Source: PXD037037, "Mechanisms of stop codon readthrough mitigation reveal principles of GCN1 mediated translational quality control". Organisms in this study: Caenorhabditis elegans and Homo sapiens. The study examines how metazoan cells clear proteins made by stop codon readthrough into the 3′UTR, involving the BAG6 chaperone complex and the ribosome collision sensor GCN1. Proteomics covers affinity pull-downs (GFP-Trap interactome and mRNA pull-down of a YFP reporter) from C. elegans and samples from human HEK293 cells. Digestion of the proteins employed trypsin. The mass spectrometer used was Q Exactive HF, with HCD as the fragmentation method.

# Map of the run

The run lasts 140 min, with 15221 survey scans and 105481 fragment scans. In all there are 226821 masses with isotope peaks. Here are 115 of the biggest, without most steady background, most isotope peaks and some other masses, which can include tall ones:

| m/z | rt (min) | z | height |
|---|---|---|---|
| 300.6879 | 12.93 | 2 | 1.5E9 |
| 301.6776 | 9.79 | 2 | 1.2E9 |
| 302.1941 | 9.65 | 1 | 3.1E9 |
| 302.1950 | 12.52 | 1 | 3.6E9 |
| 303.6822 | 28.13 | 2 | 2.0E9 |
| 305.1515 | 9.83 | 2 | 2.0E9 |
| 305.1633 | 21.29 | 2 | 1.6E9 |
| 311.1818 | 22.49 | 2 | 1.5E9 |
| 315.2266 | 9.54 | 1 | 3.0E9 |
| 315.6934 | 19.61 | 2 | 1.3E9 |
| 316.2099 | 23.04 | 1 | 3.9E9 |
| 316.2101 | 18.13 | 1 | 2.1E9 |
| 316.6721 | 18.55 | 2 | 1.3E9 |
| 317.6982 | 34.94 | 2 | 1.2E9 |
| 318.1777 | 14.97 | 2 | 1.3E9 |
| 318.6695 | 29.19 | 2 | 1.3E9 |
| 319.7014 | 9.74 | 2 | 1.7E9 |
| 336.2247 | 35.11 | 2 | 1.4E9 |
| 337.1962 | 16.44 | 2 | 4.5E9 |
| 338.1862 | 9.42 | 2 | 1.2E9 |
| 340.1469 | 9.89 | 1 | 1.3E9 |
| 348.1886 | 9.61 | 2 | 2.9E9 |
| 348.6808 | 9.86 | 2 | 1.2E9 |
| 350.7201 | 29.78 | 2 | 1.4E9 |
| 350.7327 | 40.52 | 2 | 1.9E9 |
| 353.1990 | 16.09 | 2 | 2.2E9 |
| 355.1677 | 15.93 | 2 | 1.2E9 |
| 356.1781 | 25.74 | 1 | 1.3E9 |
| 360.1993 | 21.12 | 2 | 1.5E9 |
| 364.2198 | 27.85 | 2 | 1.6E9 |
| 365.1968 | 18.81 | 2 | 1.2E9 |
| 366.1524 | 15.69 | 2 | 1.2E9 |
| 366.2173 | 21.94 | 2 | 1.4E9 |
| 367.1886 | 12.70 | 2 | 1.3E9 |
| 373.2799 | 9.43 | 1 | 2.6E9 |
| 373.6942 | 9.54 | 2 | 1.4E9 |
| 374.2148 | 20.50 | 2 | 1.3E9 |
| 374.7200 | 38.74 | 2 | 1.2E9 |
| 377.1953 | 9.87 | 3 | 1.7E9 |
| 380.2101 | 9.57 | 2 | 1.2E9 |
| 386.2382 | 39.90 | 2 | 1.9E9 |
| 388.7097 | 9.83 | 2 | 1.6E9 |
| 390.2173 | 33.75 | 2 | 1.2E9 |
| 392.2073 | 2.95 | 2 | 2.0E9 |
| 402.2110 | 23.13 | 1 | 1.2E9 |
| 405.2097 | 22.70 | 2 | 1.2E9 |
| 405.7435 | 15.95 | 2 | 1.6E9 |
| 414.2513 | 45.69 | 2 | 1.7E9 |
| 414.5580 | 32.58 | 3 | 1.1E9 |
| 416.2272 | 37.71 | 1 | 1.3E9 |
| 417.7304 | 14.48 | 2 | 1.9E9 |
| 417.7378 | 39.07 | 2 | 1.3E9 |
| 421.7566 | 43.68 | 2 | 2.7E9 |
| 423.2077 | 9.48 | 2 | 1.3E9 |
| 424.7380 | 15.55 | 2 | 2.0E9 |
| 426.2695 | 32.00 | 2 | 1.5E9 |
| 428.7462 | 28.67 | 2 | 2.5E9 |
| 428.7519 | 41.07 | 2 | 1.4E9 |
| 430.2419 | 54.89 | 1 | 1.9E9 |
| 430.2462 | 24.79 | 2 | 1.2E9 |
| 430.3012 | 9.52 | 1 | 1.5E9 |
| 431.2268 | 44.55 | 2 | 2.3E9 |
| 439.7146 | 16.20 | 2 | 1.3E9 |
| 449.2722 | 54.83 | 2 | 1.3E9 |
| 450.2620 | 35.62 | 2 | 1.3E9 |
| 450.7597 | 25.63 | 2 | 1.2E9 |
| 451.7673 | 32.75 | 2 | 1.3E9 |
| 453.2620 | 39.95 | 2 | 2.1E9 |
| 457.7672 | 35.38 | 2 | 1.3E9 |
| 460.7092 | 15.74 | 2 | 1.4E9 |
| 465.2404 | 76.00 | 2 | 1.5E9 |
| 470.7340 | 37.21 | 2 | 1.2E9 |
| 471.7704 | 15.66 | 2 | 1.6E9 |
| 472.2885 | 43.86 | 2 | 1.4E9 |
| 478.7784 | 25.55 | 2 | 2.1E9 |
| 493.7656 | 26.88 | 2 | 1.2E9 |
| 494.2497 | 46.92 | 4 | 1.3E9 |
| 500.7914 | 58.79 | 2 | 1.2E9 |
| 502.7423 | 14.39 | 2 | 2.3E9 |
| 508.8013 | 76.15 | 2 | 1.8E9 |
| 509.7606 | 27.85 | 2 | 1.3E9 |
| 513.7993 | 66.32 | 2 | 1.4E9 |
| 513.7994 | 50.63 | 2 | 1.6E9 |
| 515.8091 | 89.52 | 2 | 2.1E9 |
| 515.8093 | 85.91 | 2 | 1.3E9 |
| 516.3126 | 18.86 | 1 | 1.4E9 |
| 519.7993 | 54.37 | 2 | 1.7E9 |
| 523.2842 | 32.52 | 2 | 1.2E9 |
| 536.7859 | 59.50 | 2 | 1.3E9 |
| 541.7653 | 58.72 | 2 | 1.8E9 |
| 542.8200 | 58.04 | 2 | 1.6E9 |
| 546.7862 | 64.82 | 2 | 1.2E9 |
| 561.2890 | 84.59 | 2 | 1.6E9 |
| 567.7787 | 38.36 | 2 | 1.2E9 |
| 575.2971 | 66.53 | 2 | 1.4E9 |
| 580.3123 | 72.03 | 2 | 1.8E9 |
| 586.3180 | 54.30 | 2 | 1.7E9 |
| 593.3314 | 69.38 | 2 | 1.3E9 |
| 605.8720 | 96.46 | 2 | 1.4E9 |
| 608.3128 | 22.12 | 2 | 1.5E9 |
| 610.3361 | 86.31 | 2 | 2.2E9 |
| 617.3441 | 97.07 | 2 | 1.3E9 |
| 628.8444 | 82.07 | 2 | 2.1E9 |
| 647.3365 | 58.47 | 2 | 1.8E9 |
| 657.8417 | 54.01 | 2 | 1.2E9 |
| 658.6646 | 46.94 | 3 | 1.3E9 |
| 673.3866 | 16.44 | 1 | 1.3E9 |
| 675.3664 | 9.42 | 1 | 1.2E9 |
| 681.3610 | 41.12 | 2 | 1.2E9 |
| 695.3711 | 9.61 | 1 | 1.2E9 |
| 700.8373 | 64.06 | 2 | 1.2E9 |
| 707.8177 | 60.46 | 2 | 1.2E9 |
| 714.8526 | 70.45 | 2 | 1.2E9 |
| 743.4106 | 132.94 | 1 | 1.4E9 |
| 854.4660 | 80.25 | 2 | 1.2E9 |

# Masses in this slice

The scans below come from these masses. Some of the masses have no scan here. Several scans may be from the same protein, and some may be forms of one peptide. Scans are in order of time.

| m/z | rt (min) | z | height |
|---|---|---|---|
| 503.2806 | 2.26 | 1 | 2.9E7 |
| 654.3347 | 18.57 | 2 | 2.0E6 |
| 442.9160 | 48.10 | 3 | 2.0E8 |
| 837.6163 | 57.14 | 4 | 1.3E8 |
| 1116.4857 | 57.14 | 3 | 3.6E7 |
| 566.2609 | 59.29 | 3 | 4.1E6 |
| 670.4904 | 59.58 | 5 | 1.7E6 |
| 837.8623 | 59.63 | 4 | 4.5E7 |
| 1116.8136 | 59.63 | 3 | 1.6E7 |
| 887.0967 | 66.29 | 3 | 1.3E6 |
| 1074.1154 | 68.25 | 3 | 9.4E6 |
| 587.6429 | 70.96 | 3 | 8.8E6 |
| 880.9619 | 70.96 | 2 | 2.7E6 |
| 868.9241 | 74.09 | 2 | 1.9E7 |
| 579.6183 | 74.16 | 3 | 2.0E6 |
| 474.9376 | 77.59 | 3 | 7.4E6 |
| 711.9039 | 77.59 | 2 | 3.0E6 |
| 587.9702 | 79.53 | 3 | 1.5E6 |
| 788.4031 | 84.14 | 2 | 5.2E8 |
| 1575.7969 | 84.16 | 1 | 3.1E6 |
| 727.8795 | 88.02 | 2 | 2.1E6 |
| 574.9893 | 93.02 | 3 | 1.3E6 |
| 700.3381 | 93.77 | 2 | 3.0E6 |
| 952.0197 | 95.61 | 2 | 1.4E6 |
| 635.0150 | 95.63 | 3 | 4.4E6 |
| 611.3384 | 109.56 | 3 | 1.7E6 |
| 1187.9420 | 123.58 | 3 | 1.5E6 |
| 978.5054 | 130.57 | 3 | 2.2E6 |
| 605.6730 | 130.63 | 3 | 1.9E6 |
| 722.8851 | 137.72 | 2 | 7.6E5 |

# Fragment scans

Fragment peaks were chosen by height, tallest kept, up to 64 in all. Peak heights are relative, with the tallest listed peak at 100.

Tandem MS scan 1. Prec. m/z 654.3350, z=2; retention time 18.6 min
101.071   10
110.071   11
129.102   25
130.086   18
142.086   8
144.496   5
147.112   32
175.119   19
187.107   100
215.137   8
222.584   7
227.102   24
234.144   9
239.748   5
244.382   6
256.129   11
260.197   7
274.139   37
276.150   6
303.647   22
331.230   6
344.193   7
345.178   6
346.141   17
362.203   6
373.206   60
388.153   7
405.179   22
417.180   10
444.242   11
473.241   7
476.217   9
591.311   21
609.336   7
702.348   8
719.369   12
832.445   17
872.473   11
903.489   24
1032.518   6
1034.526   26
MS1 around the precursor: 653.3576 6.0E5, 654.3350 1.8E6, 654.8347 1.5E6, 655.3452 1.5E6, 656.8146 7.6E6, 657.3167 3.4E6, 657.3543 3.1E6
Peak identities: Q immonium = 101.071 | y(1)-H2O = 129.102 | y(1)-NH3 = 130.086 | y(1) = 147.112 | y(2) = 234.144 | b(2)-H2O = 256.129 | b(2) = 274.139 | y(3)-H2O = 344.193 | y(3)-NH3 = 345.178 | y(3) = 362.203 | b(3)-NH3 = 388.153 | b(3) = 405.179 | y(4)-NH3 = 473.241 | b(4) = 476.217 | y(5) = 591.311 | y(6)-NH3 = 702.348 | y(6) = 719.369 | y(7) = 832.445 | y(8) = 903.489 | y(9) = 1034.526
Suggested sequence: SK[Carboxymethyl]MAIQTQQSK - favoured
From: Mitochondrial import receptor subunit TOM40 homolog (TOMM40, O96008, Homo sapiens), if the peptide is right

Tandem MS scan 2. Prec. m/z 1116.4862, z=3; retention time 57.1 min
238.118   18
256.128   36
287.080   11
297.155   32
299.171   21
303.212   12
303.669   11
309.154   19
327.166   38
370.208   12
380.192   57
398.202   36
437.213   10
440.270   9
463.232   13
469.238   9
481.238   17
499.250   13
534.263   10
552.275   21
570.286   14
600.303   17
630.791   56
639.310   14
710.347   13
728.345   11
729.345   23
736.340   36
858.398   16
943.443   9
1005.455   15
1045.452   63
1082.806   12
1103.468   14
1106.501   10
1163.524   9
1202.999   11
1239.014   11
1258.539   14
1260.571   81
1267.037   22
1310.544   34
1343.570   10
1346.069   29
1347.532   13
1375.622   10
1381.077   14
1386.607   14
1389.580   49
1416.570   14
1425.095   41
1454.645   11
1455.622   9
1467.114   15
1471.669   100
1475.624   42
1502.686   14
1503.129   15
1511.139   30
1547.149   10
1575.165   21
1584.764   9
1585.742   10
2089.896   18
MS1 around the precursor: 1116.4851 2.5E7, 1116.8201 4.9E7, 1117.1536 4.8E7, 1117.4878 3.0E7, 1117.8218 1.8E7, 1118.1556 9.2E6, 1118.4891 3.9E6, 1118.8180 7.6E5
Peak identities: b(3)-H2O = 238.118 | b(3) = 256.128 | internal PGAA = 297.155 | a(4) = 299.171 | y(2) = 303.212 | b(4)-H2O = 309.154 | b(4) = 327.166 | a(5) = 370.208 | b(5)-H2O = 380.192 | b(5) = 398.202 | y(3) = 440.270 | internal PGAATA = 469.238 | b(6)-H2O = 481.238 | b(6) = 499.250 | b(7)-H2O = 552.275 | b(7) = 570.286 | y(4) = 600.303 | y(10)^2 = 630.791 | b(8)-H2O = 639.310 | b(9)-H2O = 710.347 | y(5) = 729.345 | y(12)^2 = 736.340 | b(12) = 943.443 | y(7) = 1005.455 | y(18)^2 = 1045.452 | y(32)^3 = 1082.806 | y(8) = 1106.501 | y(9) = 1163.524 | y(21)^2 = 1202.999 | b(15) = 1258.539 | y(10) = 1260.571 | y(23)^2 = 1267.037 | y(24)^2 = 1310.544 | y(25)^2 = 1346.069 | y(26)-NH3^2 = 1381.077 | b(17) = 1386.607 | y(26)^2 = 1389.580 | y(27)-NH3^2 = 1416.570 | y(27)^2 = 1425.095 | y(12)-NH3 = 1454.645 | y(28)-NH3^2 = 1467.114 | y(12) = 1471.669 | y(28)^2 = 1475.624 | y(29)^2 = 1511.139 | y(31)^2 = 1575.165 | y(13) = 1584.764 | y(18) = 2089.896
Suggested sequence: TPGAATASASGAAEDGAC[Carbamidomethyl]GC[Carbamidomethyl]LPNPGTFEEC[Carbamidomethyl]HRK - secure
From: Mitochondrial import receptor subunit TOM40 homolog (TOMM40, O96008, Homo sapiens)

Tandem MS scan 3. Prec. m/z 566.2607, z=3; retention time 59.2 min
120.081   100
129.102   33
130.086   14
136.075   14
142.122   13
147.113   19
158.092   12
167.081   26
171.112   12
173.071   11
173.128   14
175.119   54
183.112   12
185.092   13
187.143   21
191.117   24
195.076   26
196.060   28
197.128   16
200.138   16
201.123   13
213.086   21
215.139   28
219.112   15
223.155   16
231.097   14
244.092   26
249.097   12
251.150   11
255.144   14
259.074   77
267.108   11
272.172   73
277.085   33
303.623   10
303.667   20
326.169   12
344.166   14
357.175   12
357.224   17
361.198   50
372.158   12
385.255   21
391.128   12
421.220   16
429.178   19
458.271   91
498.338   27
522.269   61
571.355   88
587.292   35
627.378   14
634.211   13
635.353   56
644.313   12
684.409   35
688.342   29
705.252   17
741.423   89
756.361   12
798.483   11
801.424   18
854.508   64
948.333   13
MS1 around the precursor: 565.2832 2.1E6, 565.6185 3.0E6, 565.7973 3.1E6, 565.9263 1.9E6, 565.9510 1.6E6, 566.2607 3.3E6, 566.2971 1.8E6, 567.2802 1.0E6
Peak identities: none
Suggested sequence: no reliable match

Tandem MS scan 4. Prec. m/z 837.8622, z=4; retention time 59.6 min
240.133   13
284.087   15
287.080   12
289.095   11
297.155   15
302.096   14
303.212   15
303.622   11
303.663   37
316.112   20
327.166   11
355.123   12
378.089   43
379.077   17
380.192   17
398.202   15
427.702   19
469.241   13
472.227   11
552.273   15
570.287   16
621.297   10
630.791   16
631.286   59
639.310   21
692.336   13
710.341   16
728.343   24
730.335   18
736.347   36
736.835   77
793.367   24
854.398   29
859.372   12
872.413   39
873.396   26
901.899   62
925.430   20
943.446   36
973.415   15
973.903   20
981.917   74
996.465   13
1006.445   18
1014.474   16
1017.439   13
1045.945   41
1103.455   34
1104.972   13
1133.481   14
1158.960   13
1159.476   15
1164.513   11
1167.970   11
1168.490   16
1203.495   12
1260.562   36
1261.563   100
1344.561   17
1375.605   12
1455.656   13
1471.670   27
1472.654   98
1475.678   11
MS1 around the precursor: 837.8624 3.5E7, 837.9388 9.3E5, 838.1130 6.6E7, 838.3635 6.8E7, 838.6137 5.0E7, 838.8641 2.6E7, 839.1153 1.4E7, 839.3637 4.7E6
Compared with scan 2, the neutral mass is about 0.98 Da heavier. Shared peaks include scan 2's b(4), b(5), b(7) and b(12). Shifted by that mass, divided by the ion's charge: scan 2's y(5) to 730.335, y(7) to 1006.445, y(9) to 1164.513, y(10) to 1261.563, y(10)^2 to 631.286.
Peak identities: internal EDG-H2O = 284.087 | internal GAC[Carbamidomethyl] = 289.095 | internal PGAA = 297.155 | internal EDG = 302.096 | internal AED = 316.112 | b(4) = 327.166 | internal C[Carbamidomethyl]GC[Carbamidomethyl] = 378.089 | b(5)-H2O = 380.192 | b(5) = 398.202 | internal PGAATA = 469.241 | b(7)-H2O = 552.273 | b(7) = 570.287 | y(10)^2 = 631.286 | b(8)-H2O = 639.310 | b(9)-H2O = 710.341 | b(9) = 728.343 | y(5) = 730.335 | y(12)^2 = 736.835 | y(13)^2 = 793.367 | b(11)-H2O = 854.398 | y(6) = 859.372 | b(11) = 872.413 | y(14)^2 = 873.396 | y(15)^2 = 901.899 | b(12)-H2O = 925.430 | b(12) = 943.446 | y(16)-NH3^2 = 973.415 | y(16)^2 = 981.917 | b(13)-H2O = 996.465 | y(7) = 1006.445 | b(13) = 1014.474 | y(17)^2 = 1017.439 | y(18)^2 = 1045.945 | y(19)^2 = 1103.455 | y(20)-H2O^2 = 1158.960 | y(20)-NH3^2 = 1159.476 | y(9) = 1164.513 | y(20)^2 = 1167.970 | y(21)^2 = 1203.495 | y(10) = 1261.563 | y(11) = 1375.605 | y(12)-NH3 = 1455.656 | y(12) = 1472.654
Suggested sequence: TPGAATASASGAAEDGAC[Carbamidomethyl]GC[Carbamidomethyl]LPNPGTFEEC[Carbamidomethyl]HR[Deamidated]K - probable
From: Mitochondrial import receptor subunit TOM40 homolog (TOMM40, O96008, Homo sapiens)

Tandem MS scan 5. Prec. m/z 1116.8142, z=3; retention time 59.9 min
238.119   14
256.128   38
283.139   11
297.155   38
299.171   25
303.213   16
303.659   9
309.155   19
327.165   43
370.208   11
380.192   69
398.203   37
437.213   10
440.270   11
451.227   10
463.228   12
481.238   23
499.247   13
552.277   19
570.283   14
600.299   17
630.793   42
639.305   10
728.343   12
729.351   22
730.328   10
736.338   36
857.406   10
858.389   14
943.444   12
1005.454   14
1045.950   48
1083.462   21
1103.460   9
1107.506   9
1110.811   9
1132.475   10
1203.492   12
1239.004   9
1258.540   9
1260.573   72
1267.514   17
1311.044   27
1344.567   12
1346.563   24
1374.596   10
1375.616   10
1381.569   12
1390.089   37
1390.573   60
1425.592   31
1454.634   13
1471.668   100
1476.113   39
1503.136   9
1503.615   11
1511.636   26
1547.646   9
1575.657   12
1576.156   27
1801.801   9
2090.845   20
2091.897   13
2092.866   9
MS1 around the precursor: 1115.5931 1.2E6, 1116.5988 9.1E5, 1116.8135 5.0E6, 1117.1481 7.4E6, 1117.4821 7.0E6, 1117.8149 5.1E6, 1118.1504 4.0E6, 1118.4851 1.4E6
Peak identities: none
Suggested sequence: not identified

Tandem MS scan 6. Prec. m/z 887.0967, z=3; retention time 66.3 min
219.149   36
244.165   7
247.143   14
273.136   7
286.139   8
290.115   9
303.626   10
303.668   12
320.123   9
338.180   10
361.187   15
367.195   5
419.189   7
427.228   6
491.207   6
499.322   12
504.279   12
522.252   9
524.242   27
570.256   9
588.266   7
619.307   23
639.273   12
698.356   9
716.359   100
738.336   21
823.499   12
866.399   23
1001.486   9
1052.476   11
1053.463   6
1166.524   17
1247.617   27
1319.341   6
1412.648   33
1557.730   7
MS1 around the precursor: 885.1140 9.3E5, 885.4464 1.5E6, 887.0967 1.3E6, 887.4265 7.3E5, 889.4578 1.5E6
Peak identities: y(2) = 338.180 | internal FVN = 361.187 | y(4) = 524.242 | y(5) = 639.273 | y(6) = 738.336 | y(7) = 866.399 | y(8) = 1052.476 | y(9) = 1166.524 | b(11) = 1247.617 | y(11) = 1412.648
Suggested sequence: SKM[Oxidation]AIQTQQSKFVNWQVDGEYR - probable
From: Mitochondrial import receptor subunit TOM40 homolog (TOMM40, O96008, Homo sapiens)

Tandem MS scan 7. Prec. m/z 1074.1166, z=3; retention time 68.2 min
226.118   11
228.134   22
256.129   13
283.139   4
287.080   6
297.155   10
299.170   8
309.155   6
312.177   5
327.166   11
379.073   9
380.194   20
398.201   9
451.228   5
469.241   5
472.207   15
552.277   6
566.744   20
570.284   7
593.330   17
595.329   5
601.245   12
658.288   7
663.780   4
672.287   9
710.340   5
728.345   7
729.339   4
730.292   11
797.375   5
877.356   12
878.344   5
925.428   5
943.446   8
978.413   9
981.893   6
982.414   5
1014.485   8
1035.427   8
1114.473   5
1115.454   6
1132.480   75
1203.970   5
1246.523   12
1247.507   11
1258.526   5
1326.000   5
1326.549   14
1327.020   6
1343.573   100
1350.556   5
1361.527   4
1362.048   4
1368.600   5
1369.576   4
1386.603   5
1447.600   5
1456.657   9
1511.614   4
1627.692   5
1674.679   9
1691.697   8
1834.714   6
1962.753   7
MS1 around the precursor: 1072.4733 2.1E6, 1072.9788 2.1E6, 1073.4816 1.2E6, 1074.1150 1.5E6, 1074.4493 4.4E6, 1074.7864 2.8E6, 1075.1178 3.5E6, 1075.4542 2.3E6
Peak identities: none
Suggested sequence: no reliable match

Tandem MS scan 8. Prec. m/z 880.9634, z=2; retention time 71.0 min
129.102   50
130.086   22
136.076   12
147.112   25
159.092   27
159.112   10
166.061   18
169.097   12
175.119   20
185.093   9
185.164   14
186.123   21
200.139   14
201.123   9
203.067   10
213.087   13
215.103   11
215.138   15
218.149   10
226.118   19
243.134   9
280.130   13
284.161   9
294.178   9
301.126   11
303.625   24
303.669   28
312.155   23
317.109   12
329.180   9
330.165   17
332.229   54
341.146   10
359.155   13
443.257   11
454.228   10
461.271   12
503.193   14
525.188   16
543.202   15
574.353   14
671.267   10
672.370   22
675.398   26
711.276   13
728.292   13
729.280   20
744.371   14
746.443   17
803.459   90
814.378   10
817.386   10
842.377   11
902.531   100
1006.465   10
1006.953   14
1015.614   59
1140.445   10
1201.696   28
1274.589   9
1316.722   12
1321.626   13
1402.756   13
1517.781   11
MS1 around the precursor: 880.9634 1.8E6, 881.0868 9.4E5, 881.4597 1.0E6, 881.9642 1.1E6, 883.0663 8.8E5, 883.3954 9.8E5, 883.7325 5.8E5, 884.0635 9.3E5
Peak identities: y(1)-H2O = 129.102 | y(1)-NH3 = 130.086 | y(1) = 147.112 | W immonium = 159.092 | internal DS = 203.067 | internal VD = 215.103 | internal TL = 215.138 | b(3)-H2O = 226.118 | internal LE = 243.134 | internal NW = 301.126 | internal DSN = 317.109 | internal VGAT = 329.180 | y(2) = 332.229 | b(4)-H2O = 341.146 | b(4) = 359.155 | y(3)-H2O = 443.257 | y(3) = 461.271 | b(6)-NH3 = 543.202 | y(4) = 574.353 | y(5) = 675.398 | b(7)-H2O = 728.292 | b(7)-NH3 = 729.280 | y(6) = 746.443 | y(7) = 803.459 | b(8)-NH3 = 842.377 | y(8) = 902.531 | y(9) = 1015.614 | y(10) = 1201.696 | y(12) = 1402.756 | y(13) = 1517.781
Suggested sequence: GSVDSNWIVGATLEK[Carbamidomethyl]K - probable
From: Mitochondrial import receptor subunit TOM40 homolog (TOMM40, O96008, Homo sapiens)

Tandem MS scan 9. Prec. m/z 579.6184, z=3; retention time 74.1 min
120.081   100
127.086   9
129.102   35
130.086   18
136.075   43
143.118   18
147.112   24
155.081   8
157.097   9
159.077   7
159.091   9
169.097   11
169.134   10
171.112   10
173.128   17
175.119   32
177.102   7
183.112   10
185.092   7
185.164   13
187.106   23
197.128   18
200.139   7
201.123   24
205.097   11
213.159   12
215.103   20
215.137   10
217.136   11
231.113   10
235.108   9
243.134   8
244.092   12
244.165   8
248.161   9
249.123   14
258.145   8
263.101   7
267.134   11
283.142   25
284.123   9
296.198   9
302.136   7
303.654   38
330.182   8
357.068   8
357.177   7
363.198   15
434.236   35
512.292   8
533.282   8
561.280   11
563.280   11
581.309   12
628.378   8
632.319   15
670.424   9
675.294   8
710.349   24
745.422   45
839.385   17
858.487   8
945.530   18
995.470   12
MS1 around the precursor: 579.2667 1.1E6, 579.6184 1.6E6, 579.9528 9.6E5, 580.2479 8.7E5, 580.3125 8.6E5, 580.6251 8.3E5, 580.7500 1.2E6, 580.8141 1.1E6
Peak identities: F immonium = 120.081 | b(2) = 159.077 | y(1) = 175.119 | internal DQL = 357.177 | y(3) = 363.198 | y(4) = 434.236 | y(5) = 563.280 | y(6) = 710.349 | y(7) = 839.385 | y(9) = 995.470
Suggested sequence: ASDQLQVGVEFEASTR - secure
From: Mitochondrial import receptor subunit TOM40 homolog (TOMM40, O96008, Homo sapiens)

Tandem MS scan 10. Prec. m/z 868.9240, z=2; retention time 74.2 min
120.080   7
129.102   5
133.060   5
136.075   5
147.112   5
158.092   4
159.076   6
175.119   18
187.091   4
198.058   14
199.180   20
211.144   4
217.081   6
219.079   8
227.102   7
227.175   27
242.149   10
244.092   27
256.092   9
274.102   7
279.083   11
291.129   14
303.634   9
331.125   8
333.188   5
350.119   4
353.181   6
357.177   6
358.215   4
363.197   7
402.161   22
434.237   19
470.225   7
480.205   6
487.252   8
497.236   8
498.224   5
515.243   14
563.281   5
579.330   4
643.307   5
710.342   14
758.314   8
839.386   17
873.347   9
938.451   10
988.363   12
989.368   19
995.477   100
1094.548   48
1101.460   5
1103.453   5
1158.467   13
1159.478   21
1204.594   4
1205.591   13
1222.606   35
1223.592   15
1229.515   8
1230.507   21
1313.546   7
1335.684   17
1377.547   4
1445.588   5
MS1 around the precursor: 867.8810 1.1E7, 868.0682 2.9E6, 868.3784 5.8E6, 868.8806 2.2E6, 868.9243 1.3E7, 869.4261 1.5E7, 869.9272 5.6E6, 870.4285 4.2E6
The same neutral mass as scan 9, at another charge and at about the same time. The peaks in common include scan 9's b(2), y(1), y(3), y(4), y(5), y(6), y(7) and y(9).
Peak identities: F immonium = 120.080 | y(1)-NH3 = 158.092 | b(2) = 159.076 | y(1) = 175.119 | internal QL = 242.149 | internal DQ = 244.092 | b(3)-H2O = 256.092 | b(3) = 274.102 | internal SDQ = 331.125 | internal DQL = 357.177 | y(3) = 363.197 | b(4) = 402.161 | y(4) = 434.237 | a(5) = 487.252 | b(5)-H2O = 497.236 | b(5)-NH3 = 498.224 | b(5) = 515.243 | y(5) = 563.281 | b(6) = 643.307 | y(6) = 710.342 | y(7) = 839.386 | y(8) = 938.451 | y(9) = 995.477 | y(10) = 1094.548 | y(11)-H2O = 1204.594 | y(11)-NH3 = 1205.591 | y(11) = 1222.606 | y(12) = 1335.684
Suggested sequence: ASDQLQVGVEFEASTR - secure
From: Mitochondrial import receptor subunit TOM40 homolog (TOMM40, O96008, Homo sapiens)

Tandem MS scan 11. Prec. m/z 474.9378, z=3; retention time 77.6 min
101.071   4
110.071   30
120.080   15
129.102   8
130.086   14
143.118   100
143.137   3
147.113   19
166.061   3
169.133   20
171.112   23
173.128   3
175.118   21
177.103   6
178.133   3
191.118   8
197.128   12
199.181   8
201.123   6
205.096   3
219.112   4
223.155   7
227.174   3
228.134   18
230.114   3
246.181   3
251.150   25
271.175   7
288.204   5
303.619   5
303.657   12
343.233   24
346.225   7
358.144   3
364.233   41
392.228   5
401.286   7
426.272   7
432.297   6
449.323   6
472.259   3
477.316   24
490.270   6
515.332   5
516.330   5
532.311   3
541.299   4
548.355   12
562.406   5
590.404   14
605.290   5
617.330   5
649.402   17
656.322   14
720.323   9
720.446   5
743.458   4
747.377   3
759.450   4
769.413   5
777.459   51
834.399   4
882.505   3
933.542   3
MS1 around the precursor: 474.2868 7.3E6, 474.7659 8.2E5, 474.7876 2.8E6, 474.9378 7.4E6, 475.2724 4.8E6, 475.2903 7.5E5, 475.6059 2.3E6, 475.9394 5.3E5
Peak identities: H immonium = 110.071 | y(1)-H2O = 129.102 | y(1)-NH3 = 130.086 | y(1) = 147.113 | a(2) = 199.181 | b(2) = 227.174 | y(2) = 246.181 | y(3) = 343.233 | b(3)-H2O = 346.225 | b(3) = 364.233 | y(4)-CH4SO = 426.272 | a(4) = 449.323 | y(4)-H2O = 472.259 | b(4) = 477.316 | y(4) = 490.270 | y(5)-CH4SO = 541.299 | a(5) = 562.406 | b(5) = 590.404 | y(5) = 605.290 | y(6)-CH4SO = 656.322 | y(6) = 720.323 | y(7)-CH4SO = 769.413 | b(8) = 933.542
Suggested sequence: LLHLLLDDM[Oxidation]PVK - secure
From: Nuclear pore complex protein Nup205 (NUP205, Q92621, Homo sapiens)

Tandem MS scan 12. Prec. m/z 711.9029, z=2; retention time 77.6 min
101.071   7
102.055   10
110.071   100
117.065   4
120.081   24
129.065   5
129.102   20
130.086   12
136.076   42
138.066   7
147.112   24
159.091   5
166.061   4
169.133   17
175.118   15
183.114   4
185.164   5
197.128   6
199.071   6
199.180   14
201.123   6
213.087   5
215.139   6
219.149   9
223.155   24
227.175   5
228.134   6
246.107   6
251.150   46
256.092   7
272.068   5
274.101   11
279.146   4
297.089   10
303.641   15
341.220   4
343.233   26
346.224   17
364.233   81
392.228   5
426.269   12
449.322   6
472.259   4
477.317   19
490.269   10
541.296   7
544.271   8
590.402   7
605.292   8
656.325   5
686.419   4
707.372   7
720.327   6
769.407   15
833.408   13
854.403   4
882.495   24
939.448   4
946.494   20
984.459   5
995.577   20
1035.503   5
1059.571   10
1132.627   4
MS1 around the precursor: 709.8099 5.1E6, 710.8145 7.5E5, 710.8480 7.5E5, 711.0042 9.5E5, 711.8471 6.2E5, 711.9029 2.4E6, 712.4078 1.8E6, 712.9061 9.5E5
The same neutral mass as scan 11, in a different charge state and at about the same time. The peaks in common include that scan's b(3), b(4), b(5), y(1), y(3), y(4), y(5) and y(6).
Peak identities: H immonium = 110.071 | y(1)-H2O = 129.102 | y(1)-NH3 = 130.086 | y(1) = 147.112 | internal PV-CO = 169.133 | internal PV = 197.128 | a(2) = 199.180 | internal LH-CO = 223.155 | b(2) = 227.175 | internal LH = 251.150 | y(3) = 343.233 | b(3)-H2O = 346.224 | b(3) = 364.233 | y(4)-CH4SO = 426.269 | a(4) = 449.322 | y(4)-H2O = 472.259 | b(4) = 477.317 | y(4) = 490.269 | y(5)-CH4SO = 541.296 | b(5) = 590.402 | y(5) = 605.292 | y(6)-CH4SO = 656.325 | y(6) = 720.327 | y(7)-CH4SO = 769.407 | y(7) = 833.408 | y(8)-CH4SO = 882.495 | y(8) = 946.494 | y(9)-CH4SO = 995.577 | y(9) = 1059.571 | y(10)-CH4SO = 1132.627
Suggested sequence: LLHLLLDDM[Oxidation]PVK - secure
From: Nuclear pore complex protein Nup205 (NUP205, Q92621, Homo sapiens)

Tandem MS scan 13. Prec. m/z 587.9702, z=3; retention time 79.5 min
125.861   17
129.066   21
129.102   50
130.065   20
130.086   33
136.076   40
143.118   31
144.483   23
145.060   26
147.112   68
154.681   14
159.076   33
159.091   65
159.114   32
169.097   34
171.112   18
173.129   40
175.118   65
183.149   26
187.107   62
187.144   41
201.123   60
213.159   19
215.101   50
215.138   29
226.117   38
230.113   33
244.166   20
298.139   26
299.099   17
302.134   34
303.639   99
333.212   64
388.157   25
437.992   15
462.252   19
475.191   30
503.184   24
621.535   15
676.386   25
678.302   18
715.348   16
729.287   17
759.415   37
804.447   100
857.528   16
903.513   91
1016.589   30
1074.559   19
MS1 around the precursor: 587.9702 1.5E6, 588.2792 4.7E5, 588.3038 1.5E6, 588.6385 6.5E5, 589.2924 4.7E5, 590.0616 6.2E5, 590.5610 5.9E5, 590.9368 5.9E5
Relative to scan 8, the neutral mass is about 0.98 Da heavier. Recurring here: scan 8's y(1). Moved by the same mass: that scan's y(2) to 333.212, y(3) to 462.252, y(5) to 676.386, y(7) to 804.447, y(8) to 903.513.
Peak identities: y(1)-H2O = 129.102 | y(1)-NH3 = 130.086 | b(2) = 145.060 | y(1) = 147.112 | W immonium = 159.091 | b(3)-H2O = 226.117 | internal GAT = 230.113 | internal SVD = 302.134 | y(2) = 333.212 | y(3) = 462.252 | internal DSNW = 503.184 | y(5) = 676.386 | b(7)-NH3 = 729.287 | y(7) = 804.447 | y(8) = 903.513 | y(9) = 1016.589
Suggested sequence: GSVDSNWIVGATLEK[Carboxymethyl]K - favoured
From: Mitochondrial import receptor subunit TOM40 homolog (TOMM40, O96008, Homo sapiens), if the peptide is right

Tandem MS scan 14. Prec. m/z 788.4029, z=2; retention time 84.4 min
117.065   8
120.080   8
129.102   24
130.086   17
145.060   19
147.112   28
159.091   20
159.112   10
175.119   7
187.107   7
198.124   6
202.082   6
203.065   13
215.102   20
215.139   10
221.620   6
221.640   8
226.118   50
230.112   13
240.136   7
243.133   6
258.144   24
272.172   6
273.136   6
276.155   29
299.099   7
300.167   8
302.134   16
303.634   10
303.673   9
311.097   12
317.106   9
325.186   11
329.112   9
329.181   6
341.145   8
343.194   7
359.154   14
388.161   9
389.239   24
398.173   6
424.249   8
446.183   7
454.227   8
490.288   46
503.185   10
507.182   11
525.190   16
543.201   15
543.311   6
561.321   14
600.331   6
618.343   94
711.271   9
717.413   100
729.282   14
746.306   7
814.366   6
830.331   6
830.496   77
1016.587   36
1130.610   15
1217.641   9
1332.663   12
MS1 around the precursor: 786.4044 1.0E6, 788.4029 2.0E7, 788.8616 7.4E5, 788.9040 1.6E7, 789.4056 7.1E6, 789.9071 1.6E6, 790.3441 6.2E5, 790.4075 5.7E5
Compared with scan 8, this peptide measures about 185.12 Da lighter. The peaks in common include scan 8's b(4) and y(1). Moved by the same mass: that scan's y(3) to 276.155 (y(2) here), y(4) to 389.239 (y(3) here), y(5) to 490.288 (y(4) here), y(6) to 561.321 (y(5) here), y(7) to 618.343 (y(6) here).
Peak identities: a(2) = 117.065 | y(1)-H2O = 129.102 | y(1)-NH3 = 130.086 | b(2) = 145.060 | y(1) = 147.112 | W immonium = 159.091 | internal SV-CO = 159.112 | internal SV = 187.107 | internal SN = 202.082 | internal DS = 203.065 | internal VD = 215.102 | internal TL = 215.139 | b(3)-H2O = 226.118 | internal GAT = 230.112 | internal LE = 243.133 | y(2)-H2O = 258.144 | y(2) = 276.155 | internal DSN-H2O = 299.099 | internal SVD = 302.134 | internal DSN = 317.106 | internal VGAT = 329.181 | b(4)-H2O = 341.145 | internal GATL = 343.194 | b(4) = 359.154 | internal SNW = 388.161 | y(3) = 389.239 | b(5) = 446.183 | y(4) = 490.288 | internal DSNW = 503.185 | b(6)-NH3 = 543.201 | y(5)-H2O = 543.311 | y(5) = 561.321 | y(6)-H2O = 600.331 | y(6) = 618.343 | y(7) = 717.413 | b(7)-NH3 = 729.282 | b(7) = 746.306 | y(8) = 830.496 | y(9) = 1016.587 | y(10) = 1130.610 | y(11) = 1217.641 | y(12) = 1332.663
Suggested sequence: GSVDSNWIVGATLEK - secure
From: Mitochondrial import receptor subunit TOM40 homolog (TOMM40, O96008, Homo sapiens)

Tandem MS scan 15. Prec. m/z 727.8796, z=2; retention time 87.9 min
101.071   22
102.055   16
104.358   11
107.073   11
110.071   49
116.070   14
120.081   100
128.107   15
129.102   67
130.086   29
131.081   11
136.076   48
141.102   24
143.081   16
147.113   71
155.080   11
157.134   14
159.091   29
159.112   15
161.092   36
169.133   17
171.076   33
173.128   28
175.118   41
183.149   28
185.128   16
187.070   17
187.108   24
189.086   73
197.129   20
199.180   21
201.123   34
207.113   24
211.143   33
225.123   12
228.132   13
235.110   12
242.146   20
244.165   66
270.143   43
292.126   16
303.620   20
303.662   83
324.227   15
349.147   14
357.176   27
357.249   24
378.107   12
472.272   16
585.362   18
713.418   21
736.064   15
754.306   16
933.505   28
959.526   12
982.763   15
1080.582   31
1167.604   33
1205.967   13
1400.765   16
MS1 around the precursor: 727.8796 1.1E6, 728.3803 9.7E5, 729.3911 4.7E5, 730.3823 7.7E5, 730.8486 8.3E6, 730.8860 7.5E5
Peak identities: Q immonium = 101.071 | F immonium = 120.081 | y(1)-H2O = 129.102 | y(1)-NH3 = 130.086 | Y immonium = 136.076 | y(1) = 147.113 | internal SV-CO = 159.112 | a(2) = 161.092 | b(2)-H2O = 171.076 | internal LP-CO = 183.149 | internal SV = 187.108 | b(2) = 189.086 | internal LP = 211.143 | y(2) = 244.165 | b(3)-H2O = 270.143 | internal YQ = 292.126 | internal GYQ = 349.147 | b(4)-H2O = 357.176 | y(3) = 357.249 | y(4) = 472.272 | y(5) = 585.362 | y(6) = 713.418 | y(8) = 933.505 | y(9) = 1080.582 | y(10) = 1167.604
Suggested sequence: TSVSFGYQLDLPK - secure
From: Mitochondrial import receptor subunit TOM40 homolog (TOMM40, O96008, Homo sapiens)

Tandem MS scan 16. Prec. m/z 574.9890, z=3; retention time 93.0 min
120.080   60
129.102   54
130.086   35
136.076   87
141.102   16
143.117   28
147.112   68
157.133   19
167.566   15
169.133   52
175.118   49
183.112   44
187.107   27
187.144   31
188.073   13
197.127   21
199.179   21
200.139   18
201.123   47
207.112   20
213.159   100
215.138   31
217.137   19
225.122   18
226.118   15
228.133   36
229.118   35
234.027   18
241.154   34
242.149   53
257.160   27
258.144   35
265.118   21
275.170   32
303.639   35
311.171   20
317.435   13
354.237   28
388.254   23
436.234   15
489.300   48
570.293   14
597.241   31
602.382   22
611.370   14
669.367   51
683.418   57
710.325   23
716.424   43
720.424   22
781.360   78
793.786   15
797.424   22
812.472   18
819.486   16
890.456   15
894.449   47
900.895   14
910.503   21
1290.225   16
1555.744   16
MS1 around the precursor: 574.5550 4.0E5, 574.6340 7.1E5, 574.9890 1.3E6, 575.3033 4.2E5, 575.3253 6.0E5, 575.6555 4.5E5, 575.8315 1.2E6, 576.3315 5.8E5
Peak identities: y(1)-H2O = 129.102 | y(1)-NH3 = 130.086 | a(2) = 143.117 | y(1) = 147.112 | y(2)-H2O = 257.160 | y(2)-NH3 = 258.144 | y(2) = 275.170 | y(3) = 388.254 | y(4) = 489.300 | b(5) = 597.241 | y(5) = 602.382 | b(6) = 710.325 | y(6) = 716.424 | b(7) = 781.360 | b(8) = 894.449
Suggested sequence: AVQ[Deamidated]HC[Carbamidomethyl]LALLNLTLQK - probable
From: Nuclear pore complex protein Nup205 (NUP205, Q92621, Homo sapiens)

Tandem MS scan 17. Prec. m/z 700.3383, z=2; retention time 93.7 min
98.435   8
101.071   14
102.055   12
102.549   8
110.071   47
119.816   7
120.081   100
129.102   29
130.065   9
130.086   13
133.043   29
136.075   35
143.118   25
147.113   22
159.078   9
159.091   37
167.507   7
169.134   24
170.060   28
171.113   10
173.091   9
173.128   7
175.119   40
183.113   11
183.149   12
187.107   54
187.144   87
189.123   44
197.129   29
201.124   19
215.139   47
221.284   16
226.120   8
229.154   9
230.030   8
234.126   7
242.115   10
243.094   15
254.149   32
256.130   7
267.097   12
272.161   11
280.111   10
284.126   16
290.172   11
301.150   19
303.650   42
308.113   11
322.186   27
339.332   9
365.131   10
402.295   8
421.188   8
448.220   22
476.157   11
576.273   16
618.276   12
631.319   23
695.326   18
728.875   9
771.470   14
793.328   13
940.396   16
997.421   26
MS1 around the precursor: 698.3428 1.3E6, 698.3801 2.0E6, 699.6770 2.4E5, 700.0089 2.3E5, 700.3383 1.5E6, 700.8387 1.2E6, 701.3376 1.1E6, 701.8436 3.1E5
Peak identities: Q immonium = 101.071 | F immonium = 120.081 | C(cam) immonium = 133.043 | y(2)-H2O = 171.113 | y(2) = 189.123 | y(3)-H2O = 272.161 | b(2)-NH3 = 284.126 | y(3) = 290.172 | b(2) = 301.150 | b(3) = 448.220 | b(4) = 576.273 | b(6) = 793.328 | b(7) = 940.396 | b(8) = 997.421
Suggested sequence: NK[Carboxymethyl]FQC[Carbamidomethyl]GFGLTIG - favoured
From: Mitochondrial import receptor subunit TOM40 homolog (TOMM40, O96008, Homo sapiens), if the peptide is right

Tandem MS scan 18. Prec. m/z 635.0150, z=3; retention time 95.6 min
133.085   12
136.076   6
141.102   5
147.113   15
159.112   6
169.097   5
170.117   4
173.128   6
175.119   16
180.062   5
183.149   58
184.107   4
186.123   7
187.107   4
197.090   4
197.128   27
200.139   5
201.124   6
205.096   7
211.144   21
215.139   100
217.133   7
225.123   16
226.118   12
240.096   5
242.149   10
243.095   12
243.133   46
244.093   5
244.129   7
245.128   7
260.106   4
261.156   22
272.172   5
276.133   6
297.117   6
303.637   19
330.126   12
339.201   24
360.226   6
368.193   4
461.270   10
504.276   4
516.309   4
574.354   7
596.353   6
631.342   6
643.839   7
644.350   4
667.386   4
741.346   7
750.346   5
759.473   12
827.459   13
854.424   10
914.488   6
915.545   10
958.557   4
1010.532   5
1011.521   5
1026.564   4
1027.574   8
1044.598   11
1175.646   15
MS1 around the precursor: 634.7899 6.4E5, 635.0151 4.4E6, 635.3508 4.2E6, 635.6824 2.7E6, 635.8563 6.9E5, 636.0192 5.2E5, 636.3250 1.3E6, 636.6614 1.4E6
Peak identities: y(1) = 147.113 | internal TV-CO = 173.128 | internal PI-CO = 183.149 | internal TV = 201.124 | internal PI = 211.144 | a(2) = 215.139 | internal FP-CO = 217.133 | b(2)-H2O = 225.123 | internal IQ = 242.149 | b(2) = 243.133 | y(2)-NH3 = 244.129 | internal FP = 245.128 | internal QM = 260.106 | y(2) = 261.156 | internal PIQ = 339.201 | y(3) = 360.226 | y(4) = 461.270 | y(5) = 574.354 | y(11)-NH3^2 = 643.839 | y(6) = 759.473 | y(8) = 915.545 | y(9)-NH3 = 1027.574 | y(9) = 1044.598 | y(10) = 1175.646
Suggested sequence: ELFPIQMEGVK[Carbamidomethyl]LTVNK - probable
From: Mitochondrial import receptor subunit TOM40 homolog (TOMM40, O96008, Homo sapiens)

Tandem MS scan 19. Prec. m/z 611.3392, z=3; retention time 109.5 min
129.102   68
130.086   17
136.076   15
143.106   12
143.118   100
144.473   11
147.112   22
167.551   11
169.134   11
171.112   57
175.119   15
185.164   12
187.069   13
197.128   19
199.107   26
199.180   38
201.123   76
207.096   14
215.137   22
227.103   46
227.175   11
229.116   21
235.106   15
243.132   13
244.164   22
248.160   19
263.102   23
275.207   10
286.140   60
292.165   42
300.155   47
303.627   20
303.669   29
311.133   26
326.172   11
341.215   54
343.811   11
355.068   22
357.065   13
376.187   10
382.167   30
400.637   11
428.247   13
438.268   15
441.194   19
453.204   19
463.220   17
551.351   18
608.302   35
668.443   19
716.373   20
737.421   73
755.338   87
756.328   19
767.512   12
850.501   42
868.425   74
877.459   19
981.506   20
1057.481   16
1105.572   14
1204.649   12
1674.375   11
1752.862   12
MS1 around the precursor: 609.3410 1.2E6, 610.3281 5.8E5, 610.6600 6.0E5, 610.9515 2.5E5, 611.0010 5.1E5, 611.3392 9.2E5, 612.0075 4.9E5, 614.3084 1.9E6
Peak identities: y(1)-H2O = 129.102 | y(1)-NH3 = 130.086 | Y immonium = 136.076 | y(1) = 147.112 | a(2) = 201.123 | b(2) = 229.116 | y(2) = 275.207 | internal IGE = 300.155 | y(3) = 438.268 | internal GELY = 463.220 | y(4) = 551.351 | b(5) = 608.302 | y(6) = 737.421 | b(6) = 755.338 | y(7) = 850.501 | b(7) = 868.425 | b(8) = 981.506
Suggested sequence: DLEHLM[Oxidation]LLIGELYKK with an M+1 precursor - secure
From: Nuclear pore complex protein Nup205 (NUP205, Q92621, Homo sapiens)

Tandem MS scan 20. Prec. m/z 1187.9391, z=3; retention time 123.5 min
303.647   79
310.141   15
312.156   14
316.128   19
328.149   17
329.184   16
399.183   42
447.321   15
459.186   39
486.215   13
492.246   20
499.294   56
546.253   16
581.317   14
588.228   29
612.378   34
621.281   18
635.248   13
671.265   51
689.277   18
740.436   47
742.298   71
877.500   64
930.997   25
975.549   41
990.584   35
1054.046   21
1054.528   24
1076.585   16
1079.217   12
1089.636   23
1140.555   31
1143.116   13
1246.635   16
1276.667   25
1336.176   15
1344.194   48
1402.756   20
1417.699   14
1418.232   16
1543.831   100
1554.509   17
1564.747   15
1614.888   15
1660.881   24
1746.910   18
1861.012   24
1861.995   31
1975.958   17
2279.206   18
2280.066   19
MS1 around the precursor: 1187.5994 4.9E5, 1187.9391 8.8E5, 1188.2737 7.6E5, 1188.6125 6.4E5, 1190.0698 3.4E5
Peak identities: internal PTE-H2O = 310.141 | b(3)-NH3 = 312.156 | internal PTE = 328.149 | b(3) = 329.184 | y(5) = 499.294 | internal PTEAF = 546.253 | y(6) = 612.378 | y(7) = 740.436 | y(8) = 877.500 | y(9) = 990.584 | y(20)^2 = 1054.528 | y(10) = 1089.636 | y(22)^2 = 1140.555 | y(24)^2 = 1246.635 | y(26)-NH3^2 = 1336.176 | y(27)^2 = 1418.232 | y(18) = 1861.995 | y(22) = 2280.066
Suggested sequence: QLSPTEAFPVLVGDMDN[Deamidated]SGSLNAQVIHQLGPGLR - outside chance; else QLSPTEAFPVLVGDMDNSGSLN[Deamidated]AQVIHQLGPGLR - outside chance; else QLSPTEAFPVLVGDMDNSGSLNAQ[Deamidated]VIHQLGPGLR - outside chance
The peaks do not settle the modification site.
From: Mitochondrial import receptor subunit TOM40 homolog (TOMM40, O96008, Homo sapiens), if the peptide is right

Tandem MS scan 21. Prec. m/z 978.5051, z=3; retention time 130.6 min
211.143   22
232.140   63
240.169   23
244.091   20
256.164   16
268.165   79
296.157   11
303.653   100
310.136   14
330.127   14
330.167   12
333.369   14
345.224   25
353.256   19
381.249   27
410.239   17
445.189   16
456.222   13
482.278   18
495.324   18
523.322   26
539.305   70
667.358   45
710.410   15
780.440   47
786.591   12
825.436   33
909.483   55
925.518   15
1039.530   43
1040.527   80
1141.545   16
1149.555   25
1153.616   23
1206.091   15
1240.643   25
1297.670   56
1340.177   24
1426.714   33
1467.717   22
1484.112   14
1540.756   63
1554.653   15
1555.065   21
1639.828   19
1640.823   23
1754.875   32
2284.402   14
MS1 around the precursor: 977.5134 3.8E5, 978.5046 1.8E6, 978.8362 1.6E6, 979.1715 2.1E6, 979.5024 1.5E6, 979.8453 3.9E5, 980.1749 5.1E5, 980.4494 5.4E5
Peak identities: internal LP = 211.143 | y(2) = 232.140 | internal NE = 244.091 | b(3) = 256.164 | internal LPG = 268.165 | internal DVD = 330.127 | internal LSE = 330.167 | y(3) = 345.224 | internal LPGI = 381.249 | b(5) = 410.239 | internal SELD = 445.189 | y(4) = 482.278 | a(6) = 495.324 | b(6) = 523.322 | y(5) = 539.305 | y(6) = 667.358 | y(7) = 780.440 | y(8) = 909.483 | y(9) = 1040.527 | y(21)^2 = 1149.555 | y(10) = 1153.616 | y(22)^2 = 1206.091 | y(11) = 1240.643 | y(12) = 1297.670 | y(13) = 1426.714 | y(14) = 1540.756 | y(15) = 1639.828 | y(15) iso1 = 1640.823 | y(16) = 1754.875
Suggested sequence: AALPGILSELDVDVNEGSLMELQGHIGR - secure
From: Nuclear pore complex protein Nup205 (NUP205, Q92621, Homo sapiens)

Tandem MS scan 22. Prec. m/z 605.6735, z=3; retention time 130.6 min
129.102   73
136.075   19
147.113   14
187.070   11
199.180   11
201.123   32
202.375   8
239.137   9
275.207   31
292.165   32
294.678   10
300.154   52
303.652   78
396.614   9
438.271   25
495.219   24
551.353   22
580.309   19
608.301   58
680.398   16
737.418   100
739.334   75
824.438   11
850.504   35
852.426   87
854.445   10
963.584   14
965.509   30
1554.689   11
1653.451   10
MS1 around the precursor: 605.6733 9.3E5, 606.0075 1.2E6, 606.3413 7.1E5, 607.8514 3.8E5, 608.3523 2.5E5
Peak identities: y(1)-H2O = 129.102 | Y immonium = 136.075 | y(1) = 147.113 | internal GE = 187.070 | a(2) = 201.123 | y(2) = 275.207 | internal YK = 292.165 | internal IGE = 300.154 | y(3) = 438.271 | b(4) = 495.219 | y(4) = 551.353 | a(5) = 580.309 | b(5) = 608.301 | y(5) = 680.398 | y(6) = 737.418 | y(7) = 850.504 | b(7) = 852.426 | y(8) = 963.584 | b(8) = 965.509
Suggested sequence: DLEHLMLLIGELYKK - secure
From: Nuclear pore complex protein Nup205 (NUP205, Q92621, Homo sapiens)

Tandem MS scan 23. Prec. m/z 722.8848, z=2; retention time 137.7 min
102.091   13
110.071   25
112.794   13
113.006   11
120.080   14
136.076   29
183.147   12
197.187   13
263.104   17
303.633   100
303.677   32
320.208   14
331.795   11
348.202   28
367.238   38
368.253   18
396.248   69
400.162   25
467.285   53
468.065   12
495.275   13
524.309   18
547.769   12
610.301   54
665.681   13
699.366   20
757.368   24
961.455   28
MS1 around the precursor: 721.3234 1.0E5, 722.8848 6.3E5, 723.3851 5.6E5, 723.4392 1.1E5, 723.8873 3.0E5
Peak identities: none
Suggested sequence: no reliable match

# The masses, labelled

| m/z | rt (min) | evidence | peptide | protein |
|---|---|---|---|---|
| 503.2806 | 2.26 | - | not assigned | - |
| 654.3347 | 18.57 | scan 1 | SK[Carboxymethyl]MAIQTQQSK (uncertain) | TOMM40, if the peptide is right |
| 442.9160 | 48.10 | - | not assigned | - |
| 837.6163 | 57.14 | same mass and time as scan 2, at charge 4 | TPGAATASASGAAEDGAC[Carbamidomethyl]GC[Carbamidomethyl]LPNPGTFEEC[Carbamidomethyl]HRK | TOMM40 |
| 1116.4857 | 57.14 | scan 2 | TPGAATASASGAAEDGAC[Carbamidomethyl]GC[Carbamidomethyl]LPNPGTFEEC[Carbamidomethyl]HRK | TOMM40 |
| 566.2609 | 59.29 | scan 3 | not assigned | - |
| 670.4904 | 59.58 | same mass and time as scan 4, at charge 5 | TPGAATASASGAAEDGAC[Carbamidomethyl]GC[Carbamidomethyl]LPNPGTFEEC[Carbamidomethyl]HR[Deamidated]K | TOMM40 |
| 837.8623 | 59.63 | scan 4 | TPGAATASASGAAEDGAC[Carbamidomethyl]GC[Carbamidomethyl]LPNPGTFEEC[Carbamidomethyl]HR[Deamidated]K | TOMM40 |
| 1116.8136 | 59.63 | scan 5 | not assigned | - |
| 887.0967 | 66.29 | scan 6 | SKM[Oxidation]AIQTQQSKFVNWQVDGEYR | TOMM40 |
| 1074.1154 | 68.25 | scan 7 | not assigned | - |
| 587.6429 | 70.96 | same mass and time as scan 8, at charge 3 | GSVDSNWIVGATLEK[Carbamidomethyl]K | TOMM40 |
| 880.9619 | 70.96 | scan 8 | GSVDSNWIVGATLEK[Carbamidomethyl]K | TOMM40 |
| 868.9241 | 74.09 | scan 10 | ASDQLQVGVEFEASTR | TOMM40 |
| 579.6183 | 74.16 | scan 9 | ASDQLQVGVEFEASTR | TOMM40 |
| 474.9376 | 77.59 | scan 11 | LLHLLLDDM[Oxidation]PVK | NUP205 |
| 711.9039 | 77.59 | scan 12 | LLHLLLDDM[Oxidation]PVK | NUP205 |
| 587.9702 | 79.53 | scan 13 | GSVDSNWIVGATLEK[Carboxymethyl]K (uncertain) | TOMM40, if the peptide is right |
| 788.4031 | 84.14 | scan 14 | GSVDSNWIVGATLEK | TOMM40 |
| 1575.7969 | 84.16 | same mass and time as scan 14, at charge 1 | GSVDSNWIVGATLEK | TOMM40 |
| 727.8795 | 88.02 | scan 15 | TSVSFGYQLDLPK | TOMM40 |
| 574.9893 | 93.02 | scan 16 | AVQ[Deamidated]HC[Carbamidomethyl]LALLNLTLQK | NUP205 |
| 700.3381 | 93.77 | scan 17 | NK[Carboxymethyl]FQC[Carbamidomethyl]GFGLTIG (uncertain) | TOMM40, if the peptide is right |
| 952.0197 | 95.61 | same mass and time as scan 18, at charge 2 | ELFPIQMEGVK[Carbamidomethyl]LTVNK | TOMM40 |
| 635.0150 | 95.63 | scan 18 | ELFPIQMEGVK[Carbamidomethyl]LTVNK | TOMM40 |
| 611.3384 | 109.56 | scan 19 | DLEHLM[Oxidation]LLIGELYKK with an M+1 precursor | NUP205 |
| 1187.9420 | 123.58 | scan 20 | QLSPTEAFPVLVGDMDN[Deamidated]SGSLNAQVIHQLGPGLR (only a guess) | TOMM40, if the peptide is right |
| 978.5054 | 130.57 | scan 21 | AALPGILSELDVDVNEGSLMELQGHIGR | NUP205 |
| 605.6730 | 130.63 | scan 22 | DLEHLMLLIGELYKK | NUP205 |
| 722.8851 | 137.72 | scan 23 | not assigned | - |

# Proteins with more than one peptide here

- Scans 2, 4, 6, 8, 9, 10, 14, 15 and 18: 7 peptides of Mitochondrial import receptor subunit TOM40 homolog (TOMM40, O96008, Homo sapiens). These scans cover residues 57-89, 92-107, 174-195, 278-293, 297-309 and 316-331 of its 361 residues. Scans 1, 13, 17 and 20 may belong here too.
- Scans 11, 12, 16, 19, 21 and 22: 4 peptides of Nuclear pore complex protein Nup205 (NUP205, Q92621, Homo sapiens). These scans cover residues 438-452, 845-859, 1139-1150 and 1683-1710 of its 2012 residues.